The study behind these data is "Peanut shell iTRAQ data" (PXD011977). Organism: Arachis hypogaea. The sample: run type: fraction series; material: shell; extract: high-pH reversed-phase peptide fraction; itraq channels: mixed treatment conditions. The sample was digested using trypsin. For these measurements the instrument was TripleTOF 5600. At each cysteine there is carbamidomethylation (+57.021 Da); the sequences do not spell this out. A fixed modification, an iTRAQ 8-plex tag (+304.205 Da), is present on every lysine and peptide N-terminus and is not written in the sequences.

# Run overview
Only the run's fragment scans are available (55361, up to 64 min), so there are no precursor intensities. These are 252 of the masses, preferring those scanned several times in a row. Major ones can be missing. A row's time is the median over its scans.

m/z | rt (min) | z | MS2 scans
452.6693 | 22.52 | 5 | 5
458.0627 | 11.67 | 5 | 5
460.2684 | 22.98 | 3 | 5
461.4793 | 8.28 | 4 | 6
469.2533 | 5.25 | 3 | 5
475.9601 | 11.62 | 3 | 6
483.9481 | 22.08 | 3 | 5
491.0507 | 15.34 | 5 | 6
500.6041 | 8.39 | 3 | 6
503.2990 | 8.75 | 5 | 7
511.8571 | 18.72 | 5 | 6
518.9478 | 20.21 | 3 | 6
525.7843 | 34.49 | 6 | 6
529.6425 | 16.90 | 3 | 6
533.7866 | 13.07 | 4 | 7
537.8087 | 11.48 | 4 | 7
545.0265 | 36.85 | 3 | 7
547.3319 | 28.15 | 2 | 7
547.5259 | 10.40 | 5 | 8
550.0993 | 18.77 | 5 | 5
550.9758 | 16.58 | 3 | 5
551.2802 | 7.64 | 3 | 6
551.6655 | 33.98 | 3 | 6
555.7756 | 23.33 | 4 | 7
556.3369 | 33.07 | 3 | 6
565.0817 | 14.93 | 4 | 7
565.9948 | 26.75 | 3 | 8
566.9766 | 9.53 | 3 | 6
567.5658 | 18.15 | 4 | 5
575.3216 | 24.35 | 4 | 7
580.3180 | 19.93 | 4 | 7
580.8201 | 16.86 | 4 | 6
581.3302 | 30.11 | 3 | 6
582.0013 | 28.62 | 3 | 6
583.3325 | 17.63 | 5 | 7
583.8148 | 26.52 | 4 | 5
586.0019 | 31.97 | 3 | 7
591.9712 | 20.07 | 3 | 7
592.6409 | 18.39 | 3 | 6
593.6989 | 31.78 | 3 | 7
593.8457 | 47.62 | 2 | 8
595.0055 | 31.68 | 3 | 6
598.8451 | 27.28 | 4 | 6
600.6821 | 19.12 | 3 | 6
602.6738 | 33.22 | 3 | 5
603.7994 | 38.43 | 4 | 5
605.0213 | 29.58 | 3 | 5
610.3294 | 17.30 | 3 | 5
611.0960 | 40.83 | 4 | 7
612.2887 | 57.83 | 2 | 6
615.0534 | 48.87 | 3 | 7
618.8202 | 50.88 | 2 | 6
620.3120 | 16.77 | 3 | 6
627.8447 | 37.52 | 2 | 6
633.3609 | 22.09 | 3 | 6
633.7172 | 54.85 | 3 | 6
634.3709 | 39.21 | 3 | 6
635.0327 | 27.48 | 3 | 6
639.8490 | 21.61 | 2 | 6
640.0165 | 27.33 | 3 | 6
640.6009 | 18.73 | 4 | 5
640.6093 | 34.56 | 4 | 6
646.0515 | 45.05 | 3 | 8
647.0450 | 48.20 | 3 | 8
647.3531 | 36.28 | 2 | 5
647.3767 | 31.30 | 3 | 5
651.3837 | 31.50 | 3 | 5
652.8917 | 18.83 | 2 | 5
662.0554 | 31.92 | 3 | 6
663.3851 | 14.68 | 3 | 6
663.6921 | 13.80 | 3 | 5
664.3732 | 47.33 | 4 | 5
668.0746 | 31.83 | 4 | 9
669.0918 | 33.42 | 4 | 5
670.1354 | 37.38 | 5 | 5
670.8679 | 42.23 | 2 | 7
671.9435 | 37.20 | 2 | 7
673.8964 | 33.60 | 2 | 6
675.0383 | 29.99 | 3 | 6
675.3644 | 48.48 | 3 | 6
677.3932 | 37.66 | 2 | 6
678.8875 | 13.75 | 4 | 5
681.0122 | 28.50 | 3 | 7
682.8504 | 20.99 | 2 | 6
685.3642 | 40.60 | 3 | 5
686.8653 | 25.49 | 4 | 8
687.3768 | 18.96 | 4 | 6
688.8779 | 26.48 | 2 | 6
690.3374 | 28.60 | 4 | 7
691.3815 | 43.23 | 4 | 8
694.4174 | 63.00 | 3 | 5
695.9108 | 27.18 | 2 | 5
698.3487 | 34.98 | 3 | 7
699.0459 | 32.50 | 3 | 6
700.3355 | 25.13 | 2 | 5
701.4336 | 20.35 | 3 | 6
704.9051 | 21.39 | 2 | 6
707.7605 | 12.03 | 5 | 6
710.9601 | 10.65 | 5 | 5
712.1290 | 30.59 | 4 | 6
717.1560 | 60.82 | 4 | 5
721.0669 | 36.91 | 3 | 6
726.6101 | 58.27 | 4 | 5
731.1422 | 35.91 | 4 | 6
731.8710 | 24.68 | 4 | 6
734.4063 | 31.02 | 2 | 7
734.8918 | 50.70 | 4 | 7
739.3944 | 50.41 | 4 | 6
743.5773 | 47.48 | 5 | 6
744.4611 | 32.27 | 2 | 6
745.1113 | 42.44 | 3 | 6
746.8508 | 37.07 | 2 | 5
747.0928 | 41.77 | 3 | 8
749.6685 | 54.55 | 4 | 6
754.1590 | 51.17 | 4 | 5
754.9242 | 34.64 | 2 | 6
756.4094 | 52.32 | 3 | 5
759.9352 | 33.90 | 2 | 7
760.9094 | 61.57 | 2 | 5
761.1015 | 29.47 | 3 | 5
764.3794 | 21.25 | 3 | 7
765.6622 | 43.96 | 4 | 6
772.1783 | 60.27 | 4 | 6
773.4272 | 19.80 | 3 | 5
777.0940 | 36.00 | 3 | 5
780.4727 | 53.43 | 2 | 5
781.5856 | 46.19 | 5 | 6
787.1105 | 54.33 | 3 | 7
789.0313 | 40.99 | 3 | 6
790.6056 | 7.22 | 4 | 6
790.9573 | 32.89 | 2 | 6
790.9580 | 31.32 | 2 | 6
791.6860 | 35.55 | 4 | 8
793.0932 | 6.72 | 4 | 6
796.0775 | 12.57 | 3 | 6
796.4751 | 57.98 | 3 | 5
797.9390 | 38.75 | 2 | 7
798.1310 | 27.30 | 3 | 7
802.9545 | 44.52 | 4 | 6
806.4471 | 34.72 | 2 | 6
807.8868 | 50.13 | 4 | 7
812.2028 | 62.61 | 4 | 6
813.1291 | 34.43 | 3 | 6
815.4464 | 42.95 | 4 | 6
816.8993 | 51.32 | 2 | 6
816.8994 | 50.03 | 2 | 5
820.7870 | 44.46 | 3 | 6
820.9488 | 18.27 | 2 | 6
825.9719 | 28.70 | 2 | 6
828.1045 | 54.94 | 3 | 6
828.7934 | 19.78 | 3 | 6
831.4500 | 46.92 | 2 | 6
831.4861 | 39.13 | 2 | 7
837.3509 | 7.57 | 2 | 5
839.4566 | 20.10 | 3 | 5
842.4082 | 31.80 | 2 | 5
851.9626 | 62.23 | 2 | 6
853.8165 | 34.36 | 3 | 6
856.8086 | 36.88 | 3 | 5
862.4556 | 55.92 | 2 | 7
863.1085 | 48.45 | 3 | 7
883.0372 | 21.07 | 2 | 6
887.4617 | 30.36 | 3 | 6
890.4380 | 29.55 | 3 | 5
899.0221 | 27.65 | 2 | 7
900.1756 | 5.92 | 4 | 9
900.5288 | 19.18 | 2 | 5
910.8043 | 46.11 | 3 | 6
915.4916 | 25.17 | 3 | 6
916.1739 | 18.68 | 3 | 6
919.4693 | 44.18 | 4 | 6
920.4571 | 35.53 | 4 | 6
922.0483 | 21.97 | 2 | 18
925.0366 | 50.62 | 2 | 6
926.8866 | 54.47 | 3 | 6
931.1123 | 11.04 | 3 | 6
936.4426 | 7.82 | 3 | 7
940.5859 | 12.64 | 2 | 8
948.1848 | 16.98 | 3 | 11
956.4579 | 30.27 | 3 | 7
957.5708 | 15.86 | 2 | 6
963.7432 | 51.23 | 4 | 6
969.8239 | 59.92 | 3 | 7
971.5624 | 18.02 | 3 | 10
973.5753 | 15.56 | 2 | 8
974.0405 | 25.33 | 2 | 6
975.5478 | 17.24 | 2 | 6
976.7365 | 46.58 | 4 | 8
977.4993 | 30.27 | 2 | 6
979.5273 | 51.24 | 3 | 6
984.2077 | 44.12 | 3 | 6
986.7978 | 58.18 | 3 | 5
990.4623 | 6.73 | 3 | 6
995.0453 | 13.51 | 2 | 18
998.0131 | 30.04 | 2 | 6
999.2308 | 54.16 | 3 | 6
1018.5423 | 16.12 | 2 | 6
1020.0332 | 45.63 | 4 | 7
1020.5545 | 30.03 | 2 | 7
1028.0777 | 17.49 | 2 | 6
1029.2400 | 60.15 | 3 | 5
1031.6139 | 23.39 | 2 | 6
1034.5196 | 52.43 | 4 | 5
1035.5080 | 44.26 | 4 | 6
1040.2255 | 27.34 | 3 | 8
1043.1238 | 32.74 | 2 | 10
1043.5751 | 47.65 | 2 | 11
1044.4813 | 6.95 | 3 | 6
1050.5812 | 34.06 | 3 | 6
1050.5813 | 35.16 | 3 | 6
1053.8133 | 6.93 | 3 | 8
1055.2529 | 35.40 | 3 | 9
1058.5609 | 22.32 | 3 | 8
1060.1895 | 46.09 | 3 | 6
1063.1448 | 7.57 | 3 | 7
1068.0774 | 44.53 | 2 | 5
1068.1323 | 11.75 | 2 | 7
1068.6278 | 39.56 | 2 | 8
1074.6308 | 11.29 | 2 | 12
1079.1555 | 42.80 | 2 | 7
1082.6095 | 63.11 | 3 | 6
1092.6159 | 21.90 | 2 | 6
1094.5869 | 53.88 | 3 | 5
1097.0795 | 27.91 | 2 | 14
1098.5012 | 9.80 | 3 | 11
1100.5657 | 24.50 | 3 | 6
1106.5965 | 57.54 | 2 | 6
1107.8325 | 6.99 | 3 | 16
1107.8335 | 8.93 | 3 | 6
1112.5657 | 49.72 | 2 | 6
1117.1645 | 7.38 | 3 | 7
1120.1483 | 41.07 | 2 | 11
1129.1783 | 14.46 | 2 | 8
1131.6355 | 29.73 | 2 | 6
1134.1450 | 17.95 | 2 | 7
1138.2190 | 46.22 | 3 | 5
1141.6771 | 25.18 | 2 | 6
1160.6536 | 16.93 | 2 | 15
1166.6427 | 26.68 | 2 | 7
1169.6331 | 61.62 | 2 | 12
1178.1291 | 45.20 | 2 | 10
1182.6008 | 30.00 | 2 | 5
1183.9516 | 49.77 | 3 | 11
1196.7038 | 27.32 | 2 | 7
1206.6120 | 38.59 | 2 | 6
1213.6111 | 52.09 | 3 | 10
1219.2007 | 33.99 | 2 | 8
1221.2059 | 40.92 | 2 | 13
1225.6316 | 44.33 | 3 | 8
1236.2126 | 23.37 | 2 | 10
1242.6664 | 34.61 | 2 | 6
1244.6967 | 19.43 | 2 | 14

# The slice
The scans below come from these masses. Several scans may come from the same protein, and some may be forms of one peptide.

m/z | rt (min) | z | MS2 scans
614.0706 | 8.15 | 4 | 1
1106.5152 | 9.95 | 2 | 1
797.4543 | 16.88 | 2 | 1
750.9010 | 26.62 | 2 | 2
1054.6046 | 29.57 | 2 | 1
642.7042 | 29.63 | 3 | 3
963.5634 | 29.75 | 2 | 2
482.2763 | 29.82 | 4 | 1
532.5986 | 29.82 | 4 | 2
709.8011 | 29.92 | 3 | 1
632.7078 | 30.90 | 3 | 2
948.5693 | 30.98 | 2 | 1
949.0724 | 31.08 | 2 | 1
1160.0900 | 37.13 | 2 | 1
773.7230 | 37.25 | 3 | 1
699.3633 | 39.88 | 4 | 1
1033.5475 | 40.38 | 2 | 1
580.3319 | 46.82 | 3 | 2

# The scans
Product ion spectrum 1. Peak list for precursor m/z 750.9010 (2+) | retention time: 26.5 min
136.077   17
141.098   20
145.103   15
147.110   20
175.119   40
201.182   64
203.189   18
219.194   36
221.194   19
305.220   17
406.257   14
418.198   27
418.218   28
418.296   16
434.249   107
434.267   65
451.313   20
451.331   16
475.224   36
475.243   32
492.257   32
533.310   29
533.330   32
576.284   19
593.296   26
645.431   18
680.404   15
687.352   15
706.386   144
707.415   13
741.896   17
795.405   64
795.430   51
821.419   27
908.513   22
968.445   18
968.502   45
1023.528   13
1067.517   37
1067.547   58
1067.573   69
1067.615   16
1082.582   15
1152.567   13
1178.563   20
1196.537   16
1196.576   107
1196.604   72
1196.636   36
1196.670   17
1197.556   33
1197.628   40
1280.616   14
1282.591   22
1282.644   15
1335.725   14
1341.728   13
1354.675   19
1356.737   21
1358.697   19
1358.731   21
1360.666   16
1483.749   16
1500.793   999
Identified fragments: 175.119: y1 +R; 492.257: y4 +GPY; 593.296: y5 +T; 706.386: y6 +I; 821.419: y7 +D; 968.502: y8 +F; 1067.547: y9 +V; 434.249: b1 +E; 533.330: b2 +V; 680.404: b3 +F; 795.430: b4 +D; 908.513: b5 +I; 475.224: y4-NH3; 576.284: y5-NH3; 406.257: a1; 741.896: precursor-H2O²⁺; 136.077: immonium Y
Peptide: EVFDITGPYR (99%)
From: NAD(P)-binding domain-containing protein (Ahy_A03g016579, A0A445E3Q2)

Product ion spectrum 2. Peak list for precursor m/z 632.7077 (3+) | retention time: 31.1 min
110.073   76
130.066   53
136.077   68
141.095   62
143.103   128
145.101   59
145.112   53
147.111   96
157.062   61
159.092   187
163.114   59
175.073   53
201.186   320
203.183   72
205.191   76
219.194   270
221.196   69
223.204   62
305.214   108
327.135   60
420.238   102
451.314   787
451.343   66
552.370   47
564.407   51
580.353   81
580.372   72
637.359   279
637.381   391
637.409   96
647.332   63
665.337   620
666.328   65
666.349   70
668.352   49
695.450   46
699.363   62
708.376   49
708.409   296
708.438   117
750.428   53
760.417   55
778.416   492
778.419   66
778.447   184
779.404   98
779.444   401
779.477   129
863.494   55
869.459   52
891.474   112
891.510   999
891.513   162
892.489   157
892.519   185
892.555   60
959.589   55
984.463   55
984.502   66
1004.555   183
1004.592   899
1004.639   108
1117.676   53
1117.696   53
Identified fragments: 451.314: y1 +K; 580.353: y2 +E; 637.381: y3 +G; 708.409: y4 +A; 779.444: y5 +A; 892.555: y6 +I; 665.337: b4; 778.419: b5 +L; 891.510: b6 +L; 1004.592: b7 +L; 1117.676: b8 +I; 708.438: y11-H2O²⁺; 647.332: b4-H2O; 760.417: b5-H2O; 750.428: a5; 305.214: intact tag; 892.519: b6 M+1
Peptide: TGSDLLLIAAGEK (99%)
From: Uncharacterized protein (Ahy_A10g047235, A0A445B242)

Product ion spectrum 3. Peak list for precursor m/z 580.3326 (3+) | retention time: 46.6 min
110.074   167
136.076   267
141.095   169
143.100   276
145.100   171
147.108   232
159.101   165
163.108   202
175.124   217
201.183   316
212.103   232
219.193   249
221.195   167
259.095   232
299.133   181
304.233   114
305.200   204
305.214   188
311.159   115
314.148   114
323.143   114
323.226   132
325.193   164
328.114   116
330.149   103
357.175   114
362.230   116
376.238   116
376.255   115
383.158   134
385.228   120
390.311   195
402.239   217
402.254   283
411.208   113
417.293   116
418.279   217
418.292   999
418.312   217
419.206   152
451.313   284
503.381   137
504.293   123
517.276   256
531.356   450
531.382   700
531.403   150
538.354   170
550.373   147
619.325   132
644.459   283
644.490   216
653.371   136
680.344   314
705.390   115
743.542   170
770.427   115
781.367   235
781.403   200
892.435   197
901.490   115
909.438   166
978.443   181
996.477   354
Identified fragments: 402.239: y3 +NLR; 517.276: y4 +D; 680.344: y5 +Y; 909.438: y7 +QT; 996.477: y8 +S; 418.292: b1 +L; 531.382: b2 +L; 644.459: b3 +L; 743.542: b4 +V; 503.381: a2; 136.076: immonium Y; 305.214: intact tag
Peptide: LLLVSQTYDNLR (99%)
From: Uncharacterized protein (Ahy_A10g047235, A0A445B242)

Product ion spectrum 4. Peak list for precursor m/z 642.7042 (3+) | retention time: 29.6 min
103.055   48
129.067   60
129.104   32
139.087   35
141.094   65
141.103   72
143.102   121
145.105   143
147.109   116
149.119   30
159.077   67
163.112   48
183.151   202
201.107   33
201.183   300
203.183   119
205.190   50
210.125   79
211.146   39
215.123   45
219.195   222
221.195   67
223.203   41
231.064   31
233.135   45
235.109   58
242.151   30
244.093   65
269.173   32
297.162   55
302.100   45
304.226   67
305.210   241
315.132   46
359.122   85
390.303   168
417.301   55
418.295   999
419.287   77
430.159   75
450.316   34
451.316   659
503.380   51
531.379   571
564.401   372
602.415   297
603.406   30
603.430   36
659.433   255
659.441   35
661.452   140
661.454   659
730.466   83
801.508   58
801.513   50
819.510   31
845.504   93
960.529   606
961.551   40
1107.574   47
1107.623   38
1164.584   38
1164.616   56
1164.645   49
Identified fragments: 451.316: y1 +K; 564.401: y2 +L; 661.454: y3 +P; 418.295: b1 +I; 531.379: b2 +I; 602.415: b3 +A; 659.441: b4 +G; 845.504: b6 +AD; 960.529: b7 +D; 1164.616: b9 +FG; 801.513: y5-H2O; 390.303: a1; 503.380: a2; 129.067: AG internal; 159.077: GT internal; 242.151: IAG internal; 244.093: GAD internal; 305.210: intact tag
Peptide: IIAGADDFGTPLK (99%)
From: Cupin type-2 domain-containing protein (Ahy_A06g027487, A0A445CNY5)

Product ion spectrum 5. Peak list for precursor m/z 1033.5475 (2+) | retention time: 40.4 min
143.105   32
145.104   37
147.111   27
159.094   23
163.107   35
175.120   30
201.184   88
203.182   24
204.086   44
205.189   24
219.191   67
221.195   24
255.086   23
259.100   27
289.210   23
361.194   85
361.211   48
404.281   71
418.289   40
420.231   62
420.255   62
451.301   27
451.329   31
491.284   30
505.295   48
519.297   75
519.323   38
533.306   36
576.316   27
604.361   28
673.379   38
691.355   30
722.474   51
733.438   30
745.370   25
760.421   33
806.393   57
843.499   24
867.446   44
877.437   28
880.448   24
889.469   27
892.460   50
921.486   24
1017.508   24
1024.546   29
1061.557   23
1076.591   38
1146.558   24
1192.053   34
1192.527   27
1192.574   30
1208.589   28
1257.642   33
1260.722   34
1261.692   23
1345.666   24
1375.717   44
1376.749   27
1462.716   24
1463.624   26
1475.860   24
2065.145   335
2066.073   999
Identified fragments: 175.120: y1 +R; 892.460: y8; 1076.591: y10 +AI; 1260.722: y12 +AL; 1375.717: y13 +D; 404.281: b1 +V; 691.355: b4 +DGN[+0.9840]; 806.393: b5 +D; 877.437: b6 +A; 1061.557: b8 +LA; 1024.546: precursor-H2O²⁺
Peptide: VDGN[+0.9840]DALAIYNAVQAAR (70%) or anything else (30%)
From: 3-methyl-2-oxobutanoate dehydrogenase (2-methylpropanoyl-transferring) (Ahy_B10g104488, A0A444X5P2), if the peptide is right

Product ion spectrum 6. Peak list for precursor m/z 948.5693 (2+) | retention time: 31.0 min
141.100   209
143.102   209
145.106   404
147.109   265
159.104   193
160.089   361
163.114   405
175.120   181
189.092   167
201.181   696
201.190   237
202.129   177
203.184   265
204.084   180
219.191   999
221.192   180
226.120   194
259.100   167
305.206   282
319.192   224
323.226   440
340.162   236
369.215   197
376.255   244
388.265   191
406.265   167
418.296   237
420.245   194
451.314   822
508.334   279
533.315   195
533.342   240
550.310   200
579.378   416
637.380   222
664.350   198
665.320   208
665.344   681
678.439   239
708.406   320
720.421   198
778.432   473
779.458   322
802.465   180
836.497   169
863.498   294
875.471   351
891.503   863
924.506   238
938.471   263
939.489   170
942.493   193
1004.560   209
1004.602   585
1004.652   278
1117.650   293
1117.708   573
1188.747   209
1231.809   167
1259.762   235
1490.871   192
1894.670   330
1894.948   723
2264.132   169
The same neutral mass as scan 2, at another charge and at about the same time. Recurring here: scan 2's b4, b5, b6, b7, y1, y3, y4 and y5.
Identified fragments: 451.314: y1 +K; 637.380: y3 +GE; 708.406: y4 +A; 779.458: y5 +A; 1231.809: y9; 1490.871: y12 +GSD; 406.265: b1 +T; 550.310: b3 +GS; 665.344: b4 +D; 778.432: b5 +L; 891.503: b6 +L; 1004.602: b7 +L; 1259.762: b10 +IAA
Peptide: TGSDLLLIAAGEK (99%)
From: Uncharacterized protein (Ahy_A10g047235, A0A445B242)

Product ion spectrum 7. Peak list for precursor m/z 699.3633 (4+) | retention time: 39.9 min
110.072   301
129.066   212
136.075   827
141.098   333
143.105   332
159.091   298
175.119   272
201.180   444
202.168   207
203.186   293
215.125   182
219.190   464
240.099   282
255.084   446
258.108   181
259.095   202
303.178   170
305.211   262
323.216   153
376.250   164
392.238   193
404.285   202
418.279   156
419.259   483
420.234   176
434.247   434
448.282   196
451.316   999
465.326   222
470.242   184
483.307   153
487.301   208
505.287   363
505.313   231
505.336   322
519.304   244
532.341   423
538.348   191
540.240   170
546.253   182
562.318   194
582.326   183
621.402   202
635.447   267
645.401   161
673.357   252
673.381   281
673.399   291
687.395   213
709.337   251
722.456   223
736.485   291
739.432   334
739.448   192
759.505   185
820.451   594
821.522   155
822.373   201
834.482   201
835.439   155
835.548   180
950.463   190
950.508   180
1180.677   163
Identified fragments: 175.119: y1 +R; 303.178: y3 +GA; 546.253: y5 +NE; 709.337: y6 +Y; 950.463: y8 +QL; 392.238: b1 +S; 505.336: b2 +I; 739.448: b4 +PH; 483.307: b6²⁺ +IL; 1180.677: b8 +SQ; 110.072: immonium H; 136.075: immonium Y; 305.211: intact tag
Peptide: SIPHILSQYSQSAQQLYNEGAR (90%)
From: GDSL esterase/lipase (Ahy_A05g022561, A0A445D0X7)

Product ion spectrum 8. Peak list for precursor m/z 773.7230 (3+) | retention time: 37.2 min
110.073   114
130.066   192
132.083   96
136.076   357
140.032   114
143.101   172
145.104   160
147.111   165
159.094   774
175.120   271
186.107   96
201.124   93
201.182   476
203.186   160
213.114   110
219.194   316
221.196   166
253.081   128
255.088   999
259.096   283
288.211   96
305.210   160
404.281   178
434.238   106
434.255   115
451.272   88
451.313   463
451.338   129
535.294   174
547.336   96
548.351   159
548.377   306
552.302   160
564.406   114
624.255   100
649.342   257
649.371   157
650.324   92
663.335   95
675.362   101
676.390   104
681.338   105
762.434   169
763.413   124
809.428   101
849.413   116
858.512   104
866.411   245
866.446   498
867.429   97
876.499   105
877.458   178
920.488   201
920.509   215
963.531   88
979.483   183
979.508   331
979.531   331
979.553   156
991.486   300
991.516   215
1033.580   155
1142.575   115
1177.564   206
Identified fragments: 175.120: y1 +R; 451.272: y3 +YI; 809.428: y6 +QET; 866.446: y7 +G; 979.531: y8 +L; 1142.575: y9 +Y; 535.294: b2 +TE; 649.342: b3 +N; 762.434: b4 +L; 877.458: b5 +D; 991.486: b6 +N; 1177.564: b7 +W; 434.238: y3-NH3; 663.335: y5-H2O; 849.413: y7-NH3; 136.076: immonium Y; 159.094: immonium W
Peptide: TENLDNWYLGQETYIR (99%)
From: Monocopper oxidase-like protein (Ahy_B01g053834, A0A445ASR0)

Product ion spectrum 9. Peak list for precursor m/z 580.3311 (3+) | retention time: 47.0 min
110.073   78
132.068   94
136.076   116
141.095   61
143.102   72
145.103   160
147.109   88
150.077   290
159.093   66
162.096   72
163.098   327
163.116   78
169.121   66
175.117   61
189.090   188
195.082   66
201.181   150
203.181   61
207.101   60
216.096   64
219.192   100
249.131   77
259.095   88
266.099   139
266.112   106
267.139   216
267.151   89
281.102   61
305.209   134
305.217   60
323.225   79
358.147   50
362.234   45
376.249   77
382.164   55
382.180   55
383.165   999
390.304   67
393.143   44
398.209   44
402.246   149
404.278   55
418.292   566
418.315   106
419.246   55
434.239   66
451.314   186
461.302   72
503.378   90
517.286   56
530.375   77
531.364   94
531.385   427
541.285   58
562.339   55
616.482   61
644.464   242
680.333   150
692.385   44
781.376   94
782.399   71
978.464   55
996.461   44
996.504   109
The same precursor as scan 3 and at about the same time. Recurring here: scan 3's b1, b2, b3, y3, y5 and y8.
Identified fragments: 175.117: y1 +R; 402.246: y3 +NL; 680.333: y5 +YD; 781.376: y6 +T; 996.461: y8 +SQ; 418.292: b1 +L; 531.385: b2 +L; 644.464: b3 +L; 978.464: y8-H2O; 390.304: a1; 503.378: a2; 616.482: a3; 136.076: immonium Y; 305.209: intact tag
Peptide: LLLVSQTYDNLR (99%)
From: Uncharacterized protein (Ahy_A10g047235, A0A445B242)

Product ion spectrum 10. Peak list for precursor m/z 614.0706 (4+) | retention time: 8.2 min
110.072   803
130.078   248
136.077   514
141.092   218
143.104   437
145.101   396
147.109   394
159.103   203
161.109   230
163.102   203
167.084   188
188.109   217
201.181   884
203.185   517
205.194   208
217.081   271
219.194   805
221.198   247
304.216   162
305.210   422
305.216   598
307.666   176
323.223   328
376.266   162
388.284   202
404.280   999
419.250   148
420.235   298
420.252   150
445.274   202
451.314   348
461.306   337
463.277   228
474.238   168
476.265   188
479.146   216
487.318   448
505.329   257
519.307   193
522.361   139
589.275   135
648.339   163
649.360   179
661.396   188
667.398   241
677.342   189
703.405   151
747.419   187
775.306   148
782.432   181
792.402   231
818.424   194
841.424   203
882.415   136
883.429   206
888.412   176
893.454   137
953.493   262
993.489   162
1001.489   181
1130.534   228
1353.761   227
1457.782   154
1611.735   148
Identified fragments: 667.398: y3 +KES; 782.432: y4 +D; 404.280: b1 +V; 505.329: b2 +T; 882.415: b5 +M[+15.9949]DD; 217.081: y2-H2O; 893.454: y5-H2O; 487.318: b2-H2O; 818.424: b5-CH4SO; 305.210: intact tag
Peptide: VTM[+15.9949]DDIKDEDKES (90%)
From: 50S ribosomal protein (Ahy_A09g041542, A0A445BD27)

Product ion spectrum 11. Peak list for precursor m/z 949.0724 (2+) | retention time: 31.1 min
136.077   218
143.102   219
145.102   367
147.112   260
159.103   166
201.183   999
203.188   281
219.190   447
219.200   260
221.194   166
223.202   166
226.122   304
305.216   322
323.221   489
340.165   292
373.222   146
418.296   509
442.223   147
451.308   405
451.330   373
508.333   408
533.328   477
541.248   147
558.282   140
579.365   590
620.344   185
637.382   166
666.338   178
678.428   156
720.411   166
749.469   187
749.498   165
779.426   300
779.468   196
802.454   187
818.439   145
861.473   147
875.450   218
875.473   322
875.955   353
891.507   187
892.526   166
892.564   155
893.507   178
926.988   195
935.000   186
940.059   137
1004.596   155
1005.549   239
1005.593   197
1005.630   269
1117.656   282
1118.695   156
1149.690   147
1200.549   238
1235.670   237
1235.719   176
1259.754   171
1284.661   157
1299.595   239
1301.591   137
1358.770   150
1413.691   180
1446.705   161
Identified fragments: 637.382: y3 +GEK; 779.468: y5 +AA; 892.526: y6 +I; 1005.630: y7 +L; 1118.695: y8 +L; 891.507: b6; 1004.596: b7 +L; 1117.656: b8 +I; 1259.754: b10 +AA; 620.344: y3-NH3; 940.059: precursor-NH3²⁺; 1005.593: b7 M+1
Peptide: TGSDLLLIAAGEK via the M+1 peak (30%) or anything else (70%)
From: Uncharacterized protein (Ahy_A10g047235, A0A445B242), if the peptide is right

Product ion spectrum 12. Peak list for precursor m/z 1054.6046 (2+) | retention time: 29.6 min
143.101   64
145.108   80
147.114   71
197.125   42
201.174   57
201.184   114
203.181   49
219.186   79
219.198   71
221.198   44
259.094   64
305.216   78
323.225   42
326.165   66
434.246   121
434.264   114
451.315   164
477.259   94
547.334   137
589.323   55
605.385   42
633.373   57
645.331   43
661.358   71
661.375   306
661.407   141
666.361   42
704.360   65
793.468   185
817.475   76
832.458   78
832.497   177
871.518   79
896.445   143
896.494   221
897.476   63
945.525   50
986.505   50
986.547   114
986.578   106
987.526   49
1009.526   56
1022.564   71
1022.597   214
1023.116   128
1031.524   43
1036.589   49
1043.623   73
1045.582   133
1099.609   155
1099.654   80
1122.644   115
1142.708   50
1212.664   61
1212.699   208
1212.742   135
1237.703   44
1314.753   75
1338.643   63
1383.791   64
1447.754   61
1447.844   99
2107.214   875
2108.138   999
Identified fragments: 451.315: y1 +K; 896.494: y6; 1122.644: y8 +II; 434.246: b1 +E; 547.334: b2 +L; 661.375: b3 +N; 871.518: b5 +PI; 986.547: b6 +D; 1099.609: b7 +I; 1212.699: b8 +I; 633.373: a3; 1022.597: precursor-CH4SO²⁺; 1045.582: precursor-H2O²⁺
Peptide: ELNPIDIIPGGSM[+15.9949]K (98%)
From: Cupin type-2 domain-containing protein (Ahy_A06g027487, A0A445CNY5)

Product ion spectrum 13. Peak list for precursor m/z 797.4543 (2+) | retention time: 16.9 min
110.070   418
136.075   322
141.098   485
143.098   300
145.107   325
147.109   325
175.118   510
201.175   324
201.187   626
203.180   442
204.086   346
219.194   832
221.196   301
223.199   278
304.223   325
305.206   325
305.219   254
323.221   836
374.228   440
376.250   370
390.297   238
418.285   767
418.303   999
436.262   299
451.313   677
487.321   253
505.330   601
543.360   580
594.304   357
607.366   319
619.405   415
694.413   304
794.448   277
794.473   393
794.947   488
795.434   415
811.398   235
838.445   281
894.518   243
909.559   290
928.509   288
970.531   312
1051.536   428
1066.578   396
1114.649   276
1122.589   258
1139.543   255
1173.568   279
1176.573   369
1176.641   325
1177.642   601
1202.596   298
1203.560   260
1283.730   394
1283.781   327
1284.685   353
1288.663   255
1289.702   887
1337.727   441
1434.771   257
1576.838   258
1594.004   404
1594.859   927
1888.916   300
Identified fragments: 175.118: y1 +R; 543.360: y5; 1176.641: y11; 418.303: b1 +I; 1051.536: b7; 1122.589: b8 +A; 1289.702: b10-NH3; 390.297: a1
Peptide: ITTNTTDAIALR (45%) or anything else (55%)
From: PX domain-containing protein (Ahy_A07g037402, A0A445CIN3), if the peptide is right

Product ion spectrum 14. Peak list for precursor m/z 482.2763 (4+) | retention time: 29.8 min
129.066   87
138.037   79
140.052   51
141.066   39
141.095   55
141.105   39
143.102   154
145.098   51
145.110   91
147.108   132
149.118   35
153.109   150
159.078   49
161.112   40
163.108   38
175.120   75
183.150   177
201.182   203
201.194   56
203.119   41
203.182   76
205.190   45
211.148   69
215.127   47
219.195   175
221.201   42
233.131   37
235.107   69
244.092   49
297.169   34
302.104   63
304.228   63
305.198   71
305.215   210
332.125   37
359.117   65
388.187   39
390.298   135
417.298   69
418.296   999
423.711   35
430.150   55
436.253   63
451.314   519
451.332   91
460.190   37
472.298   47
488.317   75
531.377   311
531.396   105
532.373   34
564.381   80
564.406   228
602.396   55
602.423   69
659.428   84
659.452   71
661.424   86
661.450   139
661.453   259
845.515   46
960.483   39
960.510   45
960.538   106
The same neutral mass as scan 4, in a different charge state and at about the same time. The peaks in common include that scan's b2, b3, b4, b6, b7, y1, y2 and y3.
Identified fragments: 451.314: y1 +K; 564.406: y2 +L; 661.453: y3 +P; 418.296: b1 +I; 531.377: b2 +I; 602.423: b3 +A; 659.428: b4 +G; 845.515: b6 +AD; 960.538: b7 +D; 390.298: a1; 129.066: AG internal; 244.092: GAD internal; 359.117: GADD internal; 305.215: intact tag
Peptide: IIAGADDFGTPLK (99%)
From: Cupin type-2 domain-containing protein (Ahy_A06g027487, A0A445CNY5)

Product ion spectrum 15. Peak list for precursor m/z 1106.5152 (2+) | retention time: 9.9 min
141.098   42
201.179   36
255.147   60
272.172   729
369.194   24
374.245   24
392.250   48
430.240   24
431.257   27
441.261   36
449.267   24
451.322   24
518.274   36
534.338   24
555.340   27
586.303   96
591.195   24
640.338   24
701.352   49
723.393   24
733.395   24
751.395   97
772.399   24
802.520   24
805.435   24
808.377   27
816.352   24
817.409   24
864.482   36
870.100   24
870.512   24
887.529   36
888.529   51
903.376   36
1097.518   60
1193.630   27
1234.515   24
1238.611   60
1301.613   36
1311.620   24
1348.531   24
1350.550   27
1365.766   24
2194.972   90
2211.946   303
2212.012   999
Identified fragments: 272.172: y2 +PR; 586.303: y5 +AQD; 816.352: y7 +DD; 903.376: y8 +S; 1234.515: y11 +EMA; 1348.531: y12 +N; 392.250: b1 +S; 449.267: b2 +G; 751.395: b5 +SSQ; 864.482: b6 +L; 1238.611: b9 +NEM; 255.147: y2-NH3; 369.194: y3-H2O; 431.257: b2-H2O; 733.395: b5-H2O; 1097.518: precursor-H2O²⁺
Peptide: SGSSQLNEMASDDAQDPR (99%)
From: adenine phosphoribosyltransferase (Ahy_A08g038914, A0A445BUM7)

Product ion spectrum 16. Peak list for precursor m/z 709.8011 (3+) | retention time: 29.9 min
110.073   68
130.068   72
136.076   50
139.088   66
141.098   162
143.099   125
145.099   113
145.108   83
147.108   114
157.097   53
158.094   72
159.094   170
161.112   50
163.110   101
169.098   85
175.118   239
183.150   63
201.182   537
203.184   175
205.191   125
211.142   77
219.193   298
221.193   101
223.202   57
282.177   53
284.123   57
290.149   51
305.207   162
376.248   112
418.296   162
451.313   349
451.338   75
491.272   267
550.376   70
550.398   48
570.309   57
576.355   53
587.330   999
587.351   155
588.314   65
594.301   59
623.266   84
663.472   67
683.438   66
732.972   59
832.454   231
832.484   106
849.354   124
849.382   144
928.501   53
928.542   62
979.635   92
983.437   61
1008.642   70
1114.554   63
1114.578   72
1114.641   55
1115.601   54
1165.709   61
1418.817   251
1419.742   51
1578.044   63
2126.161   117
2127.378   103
Identified fragments: 451.313: y1 +K; 550.376: y2 +V; 663.472: y3 +L; 418.296: b1 +L; 576.355: b3 +TG; 683.438: b7²⁺; 732.972: b8²⁺ +V; 1578.044: b9 +L
Peptide: LTGKPLFVLVK (90%)
From: adenine phosphoribosyltransferase (Ahy_A08g038914, A0A445BUM7)

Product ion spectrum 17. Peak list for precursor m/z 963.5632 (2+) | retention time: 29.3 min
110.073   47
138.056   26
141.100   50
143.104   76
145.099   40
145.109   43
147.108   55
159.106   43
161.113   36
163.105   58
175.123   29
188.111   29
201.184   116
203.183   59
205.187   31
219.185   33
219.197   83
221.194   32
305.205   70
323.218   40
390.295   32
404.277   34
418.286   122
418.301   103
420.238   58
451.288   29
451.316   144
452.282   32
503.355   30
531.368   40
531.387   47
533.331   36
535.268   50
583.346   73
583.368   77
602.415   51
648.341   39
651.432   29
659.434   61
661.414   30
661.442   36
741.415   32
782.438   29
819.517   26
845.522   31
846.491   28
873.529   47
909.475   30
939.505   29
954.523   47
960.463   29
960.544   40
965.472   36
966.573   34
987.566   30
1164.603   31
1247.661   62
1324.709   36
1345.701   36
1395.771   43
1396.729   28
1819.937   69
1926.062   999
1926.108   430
Same neutral mass as scan 4, in a different charge state and at about the same time. Recurring here: that scan's b1, b2, b3, b4, b7, b9, y1 and y3.
Identified fragments: 451.316: y1 +K; 661.442: y3 +PL; 819.517: y5 +GT; 966.573: y6 +F; 1324.709: y10; 418.301: b1 +I; 531.387: b2 +I; 602.415: b3 +A; 659.434: b4 +G; 960.544: b7 +ADD; 1164.603: b9 +FG; 1247.661: b10-H2O; 390.295: a1; 1926.108: precursor
Peptide: IIAGADDFGTPLK (99%)
From: Cupin type-2 domain-containing protein (Ahy_A06g027487, A0A445CNY5)

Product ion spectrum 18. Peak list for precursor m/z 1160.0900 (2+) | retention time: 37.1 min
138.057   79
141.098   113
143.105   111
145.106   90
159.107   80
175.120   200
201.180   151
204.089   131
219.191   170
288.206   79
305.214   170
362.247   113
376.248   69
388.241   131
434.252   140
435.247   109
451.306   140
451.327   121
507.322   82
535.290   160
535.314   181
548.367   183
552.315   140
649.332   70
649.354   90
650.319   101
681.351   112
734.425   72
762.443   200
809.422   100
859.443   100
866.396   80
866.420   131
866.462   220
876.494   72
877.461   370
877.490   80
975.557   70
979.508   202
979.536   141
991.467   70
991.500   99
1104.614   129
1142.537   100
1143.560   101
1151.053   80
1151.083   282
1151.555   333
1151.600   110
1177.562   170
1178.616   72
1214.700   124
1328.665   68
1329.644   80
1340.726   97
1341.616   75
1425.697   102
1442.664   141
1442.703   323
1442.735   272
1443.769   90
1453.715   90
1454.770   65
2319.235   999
Same neutral mass as scan 8, at another charge and at about the same time. Shared peaks include scan 8's b3, b4, b5, b6, b7, y1 and y6.
Identified fragments: 175.120: y1 +R; 288.206: y2 +I; 552.315: y4 +TY; 681.351: y5 +E; 809.422: y6 +Q; 866.420: y7 +G; 979.508: y8 +L; 1328.665: y10 +WY; 1442.703: y11 +N; 649.354: b3 +TEN; 762.443: b4 +L; 877.461: b5 +D; 991.500: b6 +N; 1177.562: b7 +W; 1453.715: b9 +YL; 535.290: y4-NH3; 1425.697: y11-NH3; 859.443: b5-H2O; 1151.083: precursor-H2O²⁺; 1151.555: precursor-NH3²⁺; 305.214: intact tag
Peptide: TENLDNWYLGQETYIR (99%)
From: Monocopper oxidase-like protein (Ahy_B01g053834, A0A445ASR0)

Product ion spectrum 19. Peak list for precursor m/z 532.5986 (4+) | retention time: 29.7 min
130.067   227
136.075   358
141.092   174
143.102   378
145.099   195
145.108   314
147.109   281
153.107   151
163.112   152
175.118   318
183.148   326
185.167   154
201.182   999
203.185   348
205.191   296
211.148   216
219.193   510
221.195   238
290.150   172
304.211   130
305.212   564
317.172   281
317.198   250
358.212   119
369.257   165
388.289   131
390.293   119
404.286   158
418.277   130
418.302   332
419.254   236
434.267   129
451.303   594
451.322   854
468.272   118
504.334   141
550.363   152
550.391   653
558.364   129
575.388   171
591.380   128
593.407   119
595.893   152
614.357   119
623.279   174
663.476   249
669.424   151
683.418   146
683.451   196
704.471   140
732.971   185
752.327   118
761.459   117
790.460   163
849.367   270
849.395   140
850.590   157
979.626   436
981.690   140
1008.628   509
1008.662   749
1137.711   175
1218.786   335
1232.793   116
The same neutral mass as scan 16, at another charge and at about the same time. The peaks in common include scan 16's b1, b7²⁺, b8²⁺, y1 and y3.
Identified fragments: 451.322: y1 +K; 550.391: y2 +V; 663.476: y3 +L; 418.302: b1 +L; 1008.662: b4 +TGK; 1218.786: b6 +PL; 683.451: b7²⁺ +F; 732.971: b8²⁺ +V; 558.364: b3-H2O; 358.212: PLF internal; 591.380: TGK internal
Peptide: LTGKPLFVLVK (99%)
From: adenine phosphoribosyltransferase (Ahy_A08g038914, A0A445BUM7)

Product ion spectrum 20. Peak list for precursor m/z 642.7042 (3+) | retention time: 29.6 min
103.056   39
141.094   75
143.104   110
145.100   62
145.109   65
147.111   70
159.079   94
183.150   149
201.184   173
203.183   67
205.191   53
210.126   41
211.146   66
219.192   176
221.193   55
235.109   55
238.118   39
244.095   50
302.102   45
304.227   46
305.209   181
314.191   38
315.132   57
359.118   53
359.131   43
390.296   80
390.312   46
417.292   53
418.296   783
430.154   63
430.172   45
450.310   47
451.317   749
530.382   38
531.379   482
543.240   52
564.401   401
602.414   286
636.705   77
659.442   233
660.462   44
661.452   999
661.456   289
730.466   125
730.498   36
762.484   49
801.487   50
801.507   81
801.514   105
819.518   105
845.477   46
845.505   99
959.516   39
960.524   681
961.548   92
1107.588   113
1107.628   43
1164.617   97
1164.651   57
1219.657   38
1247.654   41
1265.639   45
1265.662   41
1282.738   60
The same precursor as scan 4 and at about the same time. Recurring here: that scan's b3, b4, b6, b7, b9, y1, y2 and y3.
Identified fragments: 451.317: y1 +K; 564.401: y2 +L; 661.456: y3 +P; 819.518: y5 +GT; 418.296: b1 +I; 531.379: b2 +I; 602.414: b3 +A; 659.442: b4 +G; 730.466: b5 +A; 845.505: b6 +D; 960.524: b7 +D; 1107.588: b8 +F; 1164.617: b9 +G; 1265.662: b10 +T; 801.514: y5-H2O; 1247.654: b10-H2O; 390.296: a1; 636.705: precursor-H2O³⁺; 183.150: PL-CO internal; 211.146: PL internal; 315.132: AGAD internal; 359.118: GADD internal
Peptide: IIAGADDFGTPLK (99%)
From: Cupin type-2 domain-containing protein (Ahy_A06g027487, A0A445CNY5)

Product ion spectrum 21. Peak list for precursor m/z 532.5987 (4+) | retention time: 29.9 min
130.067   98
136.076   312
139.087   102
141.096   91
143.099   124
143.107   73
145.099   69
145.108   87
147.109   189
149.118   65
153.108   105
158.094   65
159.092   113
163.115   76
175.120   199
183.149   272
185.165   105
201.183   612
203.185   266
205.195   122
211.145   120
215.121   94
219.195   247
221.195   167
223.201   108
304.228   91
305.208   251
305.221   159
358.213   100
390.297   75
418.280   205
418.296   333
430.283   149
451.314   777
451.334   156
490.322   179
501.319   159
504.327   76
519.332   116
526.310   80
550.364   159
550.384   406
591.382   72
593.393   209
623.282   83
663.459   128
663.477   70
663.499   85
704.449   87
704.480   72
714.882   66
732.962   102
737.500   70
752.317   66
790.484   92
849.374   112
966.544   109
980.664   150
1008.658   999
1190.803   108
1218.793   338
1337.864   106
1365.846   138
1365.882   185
Same precursor as scan 19 and at about the same time. Shared peaks include that scan's b1, b4, b6, b8²⁺, y1, y2 and y3.
Identified fragments: 451.314: y1 +K; 550.384: y2 +V; 663.477: y3 +L; 418.296: b1 +L; 519.332: b2 +T; 1008.658: b4 +GK; 1218.793: b6 +PL; 1365.882: b7 +F; 732.962: b8²⁺ +V; 390.297: a1; 980.664: a4; 1190.803: a6; 1337.864: a7; 358.213: PLF internal
Peptide: LTGKPLFVLVK (99%)
From: adenine phosphoribosyltransferase (Ahy_A08g038914, A0A445BUM7)

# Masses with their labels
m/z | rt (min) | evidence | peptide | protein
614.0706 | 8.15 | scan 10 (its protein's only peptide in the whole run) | VTM[+15.9949]DDIKDEDKES | 50S ribosomal protein (A0A445BD27) (rests on one peptide)
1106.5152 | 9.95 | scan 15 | SGSSQLNEMASDDAQDPR | adenine phosphoribosyltransferase (A0A445BUM7)
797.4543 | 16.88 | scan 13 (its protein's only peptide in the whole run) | ITTNTTDAIALR (only a guess) | PX domain-containing protein (A0A445CIN3), if the peptide is right (rests on one peptide)
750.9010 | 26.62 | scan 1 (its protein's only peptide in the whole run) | EVFDITGPYR | NAD(P)-binding domain-containing protein (A0A445E3Q2) (rests on one peptide)
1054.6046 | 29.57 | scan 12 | ELNPIDIIPGGSM[+15.9949]K | Cupin type-2 domain-containing protein (A0A445CNY5)
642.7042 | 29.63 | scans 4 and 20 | IIAGADDFGTPLK | Cupin type-2 domain-containing protein (A0A445CNY5)
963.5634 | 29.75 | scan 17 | IIAGADDFGTPLK | Cupin type-2 domain-containing protein (A0A445CNY5)
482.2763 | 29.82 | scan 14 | IIAGADDFGTPLK | Cupin type-2 domain-containing protein (A0A445CNY5)
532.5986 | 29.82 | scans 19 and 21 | LTGKPLFVLVK | adenine phosphoribosyltransferase (A0A445BUM7)
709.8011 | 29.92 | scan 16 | LTGKPLFVLVK | adenine phosphoribosyltransferase (A0A445BUM7)
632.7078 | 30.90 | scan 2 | TGSDLLLIAAGEK | Uncharacterized protein (A0A445B242)
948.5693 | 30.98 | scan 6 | TGSDLLLIAAGEK | Uncharacterized protein (A0A445B242)
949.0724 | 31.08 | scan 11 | TGSDLLLIAAGEK via the M+1 peak (only a guess) | Uncharacterized protein (A0A445B242), if the peptide is right
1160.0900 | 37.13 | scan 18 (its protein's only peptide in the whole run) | TENLDNWYLGQETYIR | Monocopper oxidase-like protein (A0A445ASR0) (rests on one peptide)
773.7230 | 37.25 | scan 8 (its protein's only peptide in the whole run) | TENLDNWYLGQETYIR | Monocopper oxidase-like protein (A0A445ASR0) (rests on one peptide)
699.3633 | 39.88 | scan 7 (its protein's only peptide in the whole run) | SIPHILSQYSQSAQQLYNEGAR | GDSL esterase/lipase (A0A445D0X7) (rests on one peptide)
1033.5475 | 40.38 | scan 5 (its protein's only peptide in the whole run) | VDGN[+0.9840]DALAIYNAVQAAR (uncertain) | 3-methyl-2-oxobutanoate dehydrogenase (2-methylpropanoyl-transferring) (A0A444X5P2), if the peptide is right (rests on one peptide)
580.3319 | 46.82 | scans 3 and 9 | LLLVSQTYDNLR | Uncharacterized protein (A0A445B242)

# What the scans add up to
- Scans 2, 3, 6 and 9: 2 peptides of Uncharacterized protein (Ahy_A10g047235, A0A445B242). These scans cover residues 401-413 and 458-469 of its 476 residues. Scan 11 may belong here too.
- Scans 4, 12, 14, 17 and 20: 2 peptides of Cupin type-2 domain-containing protein (Ahy_A06g027487, A0A445CNY5). These scans cover residues 15-27 and 190-203 of its 306 residues.
- Scans 15, 16, 19 and 21: 2 peptides of adenine phosphoribosyltransferase (Ahy_A08g038914, A0A445BUM7). These scans cover residues 67-84 and 244-254 of its 256 residues.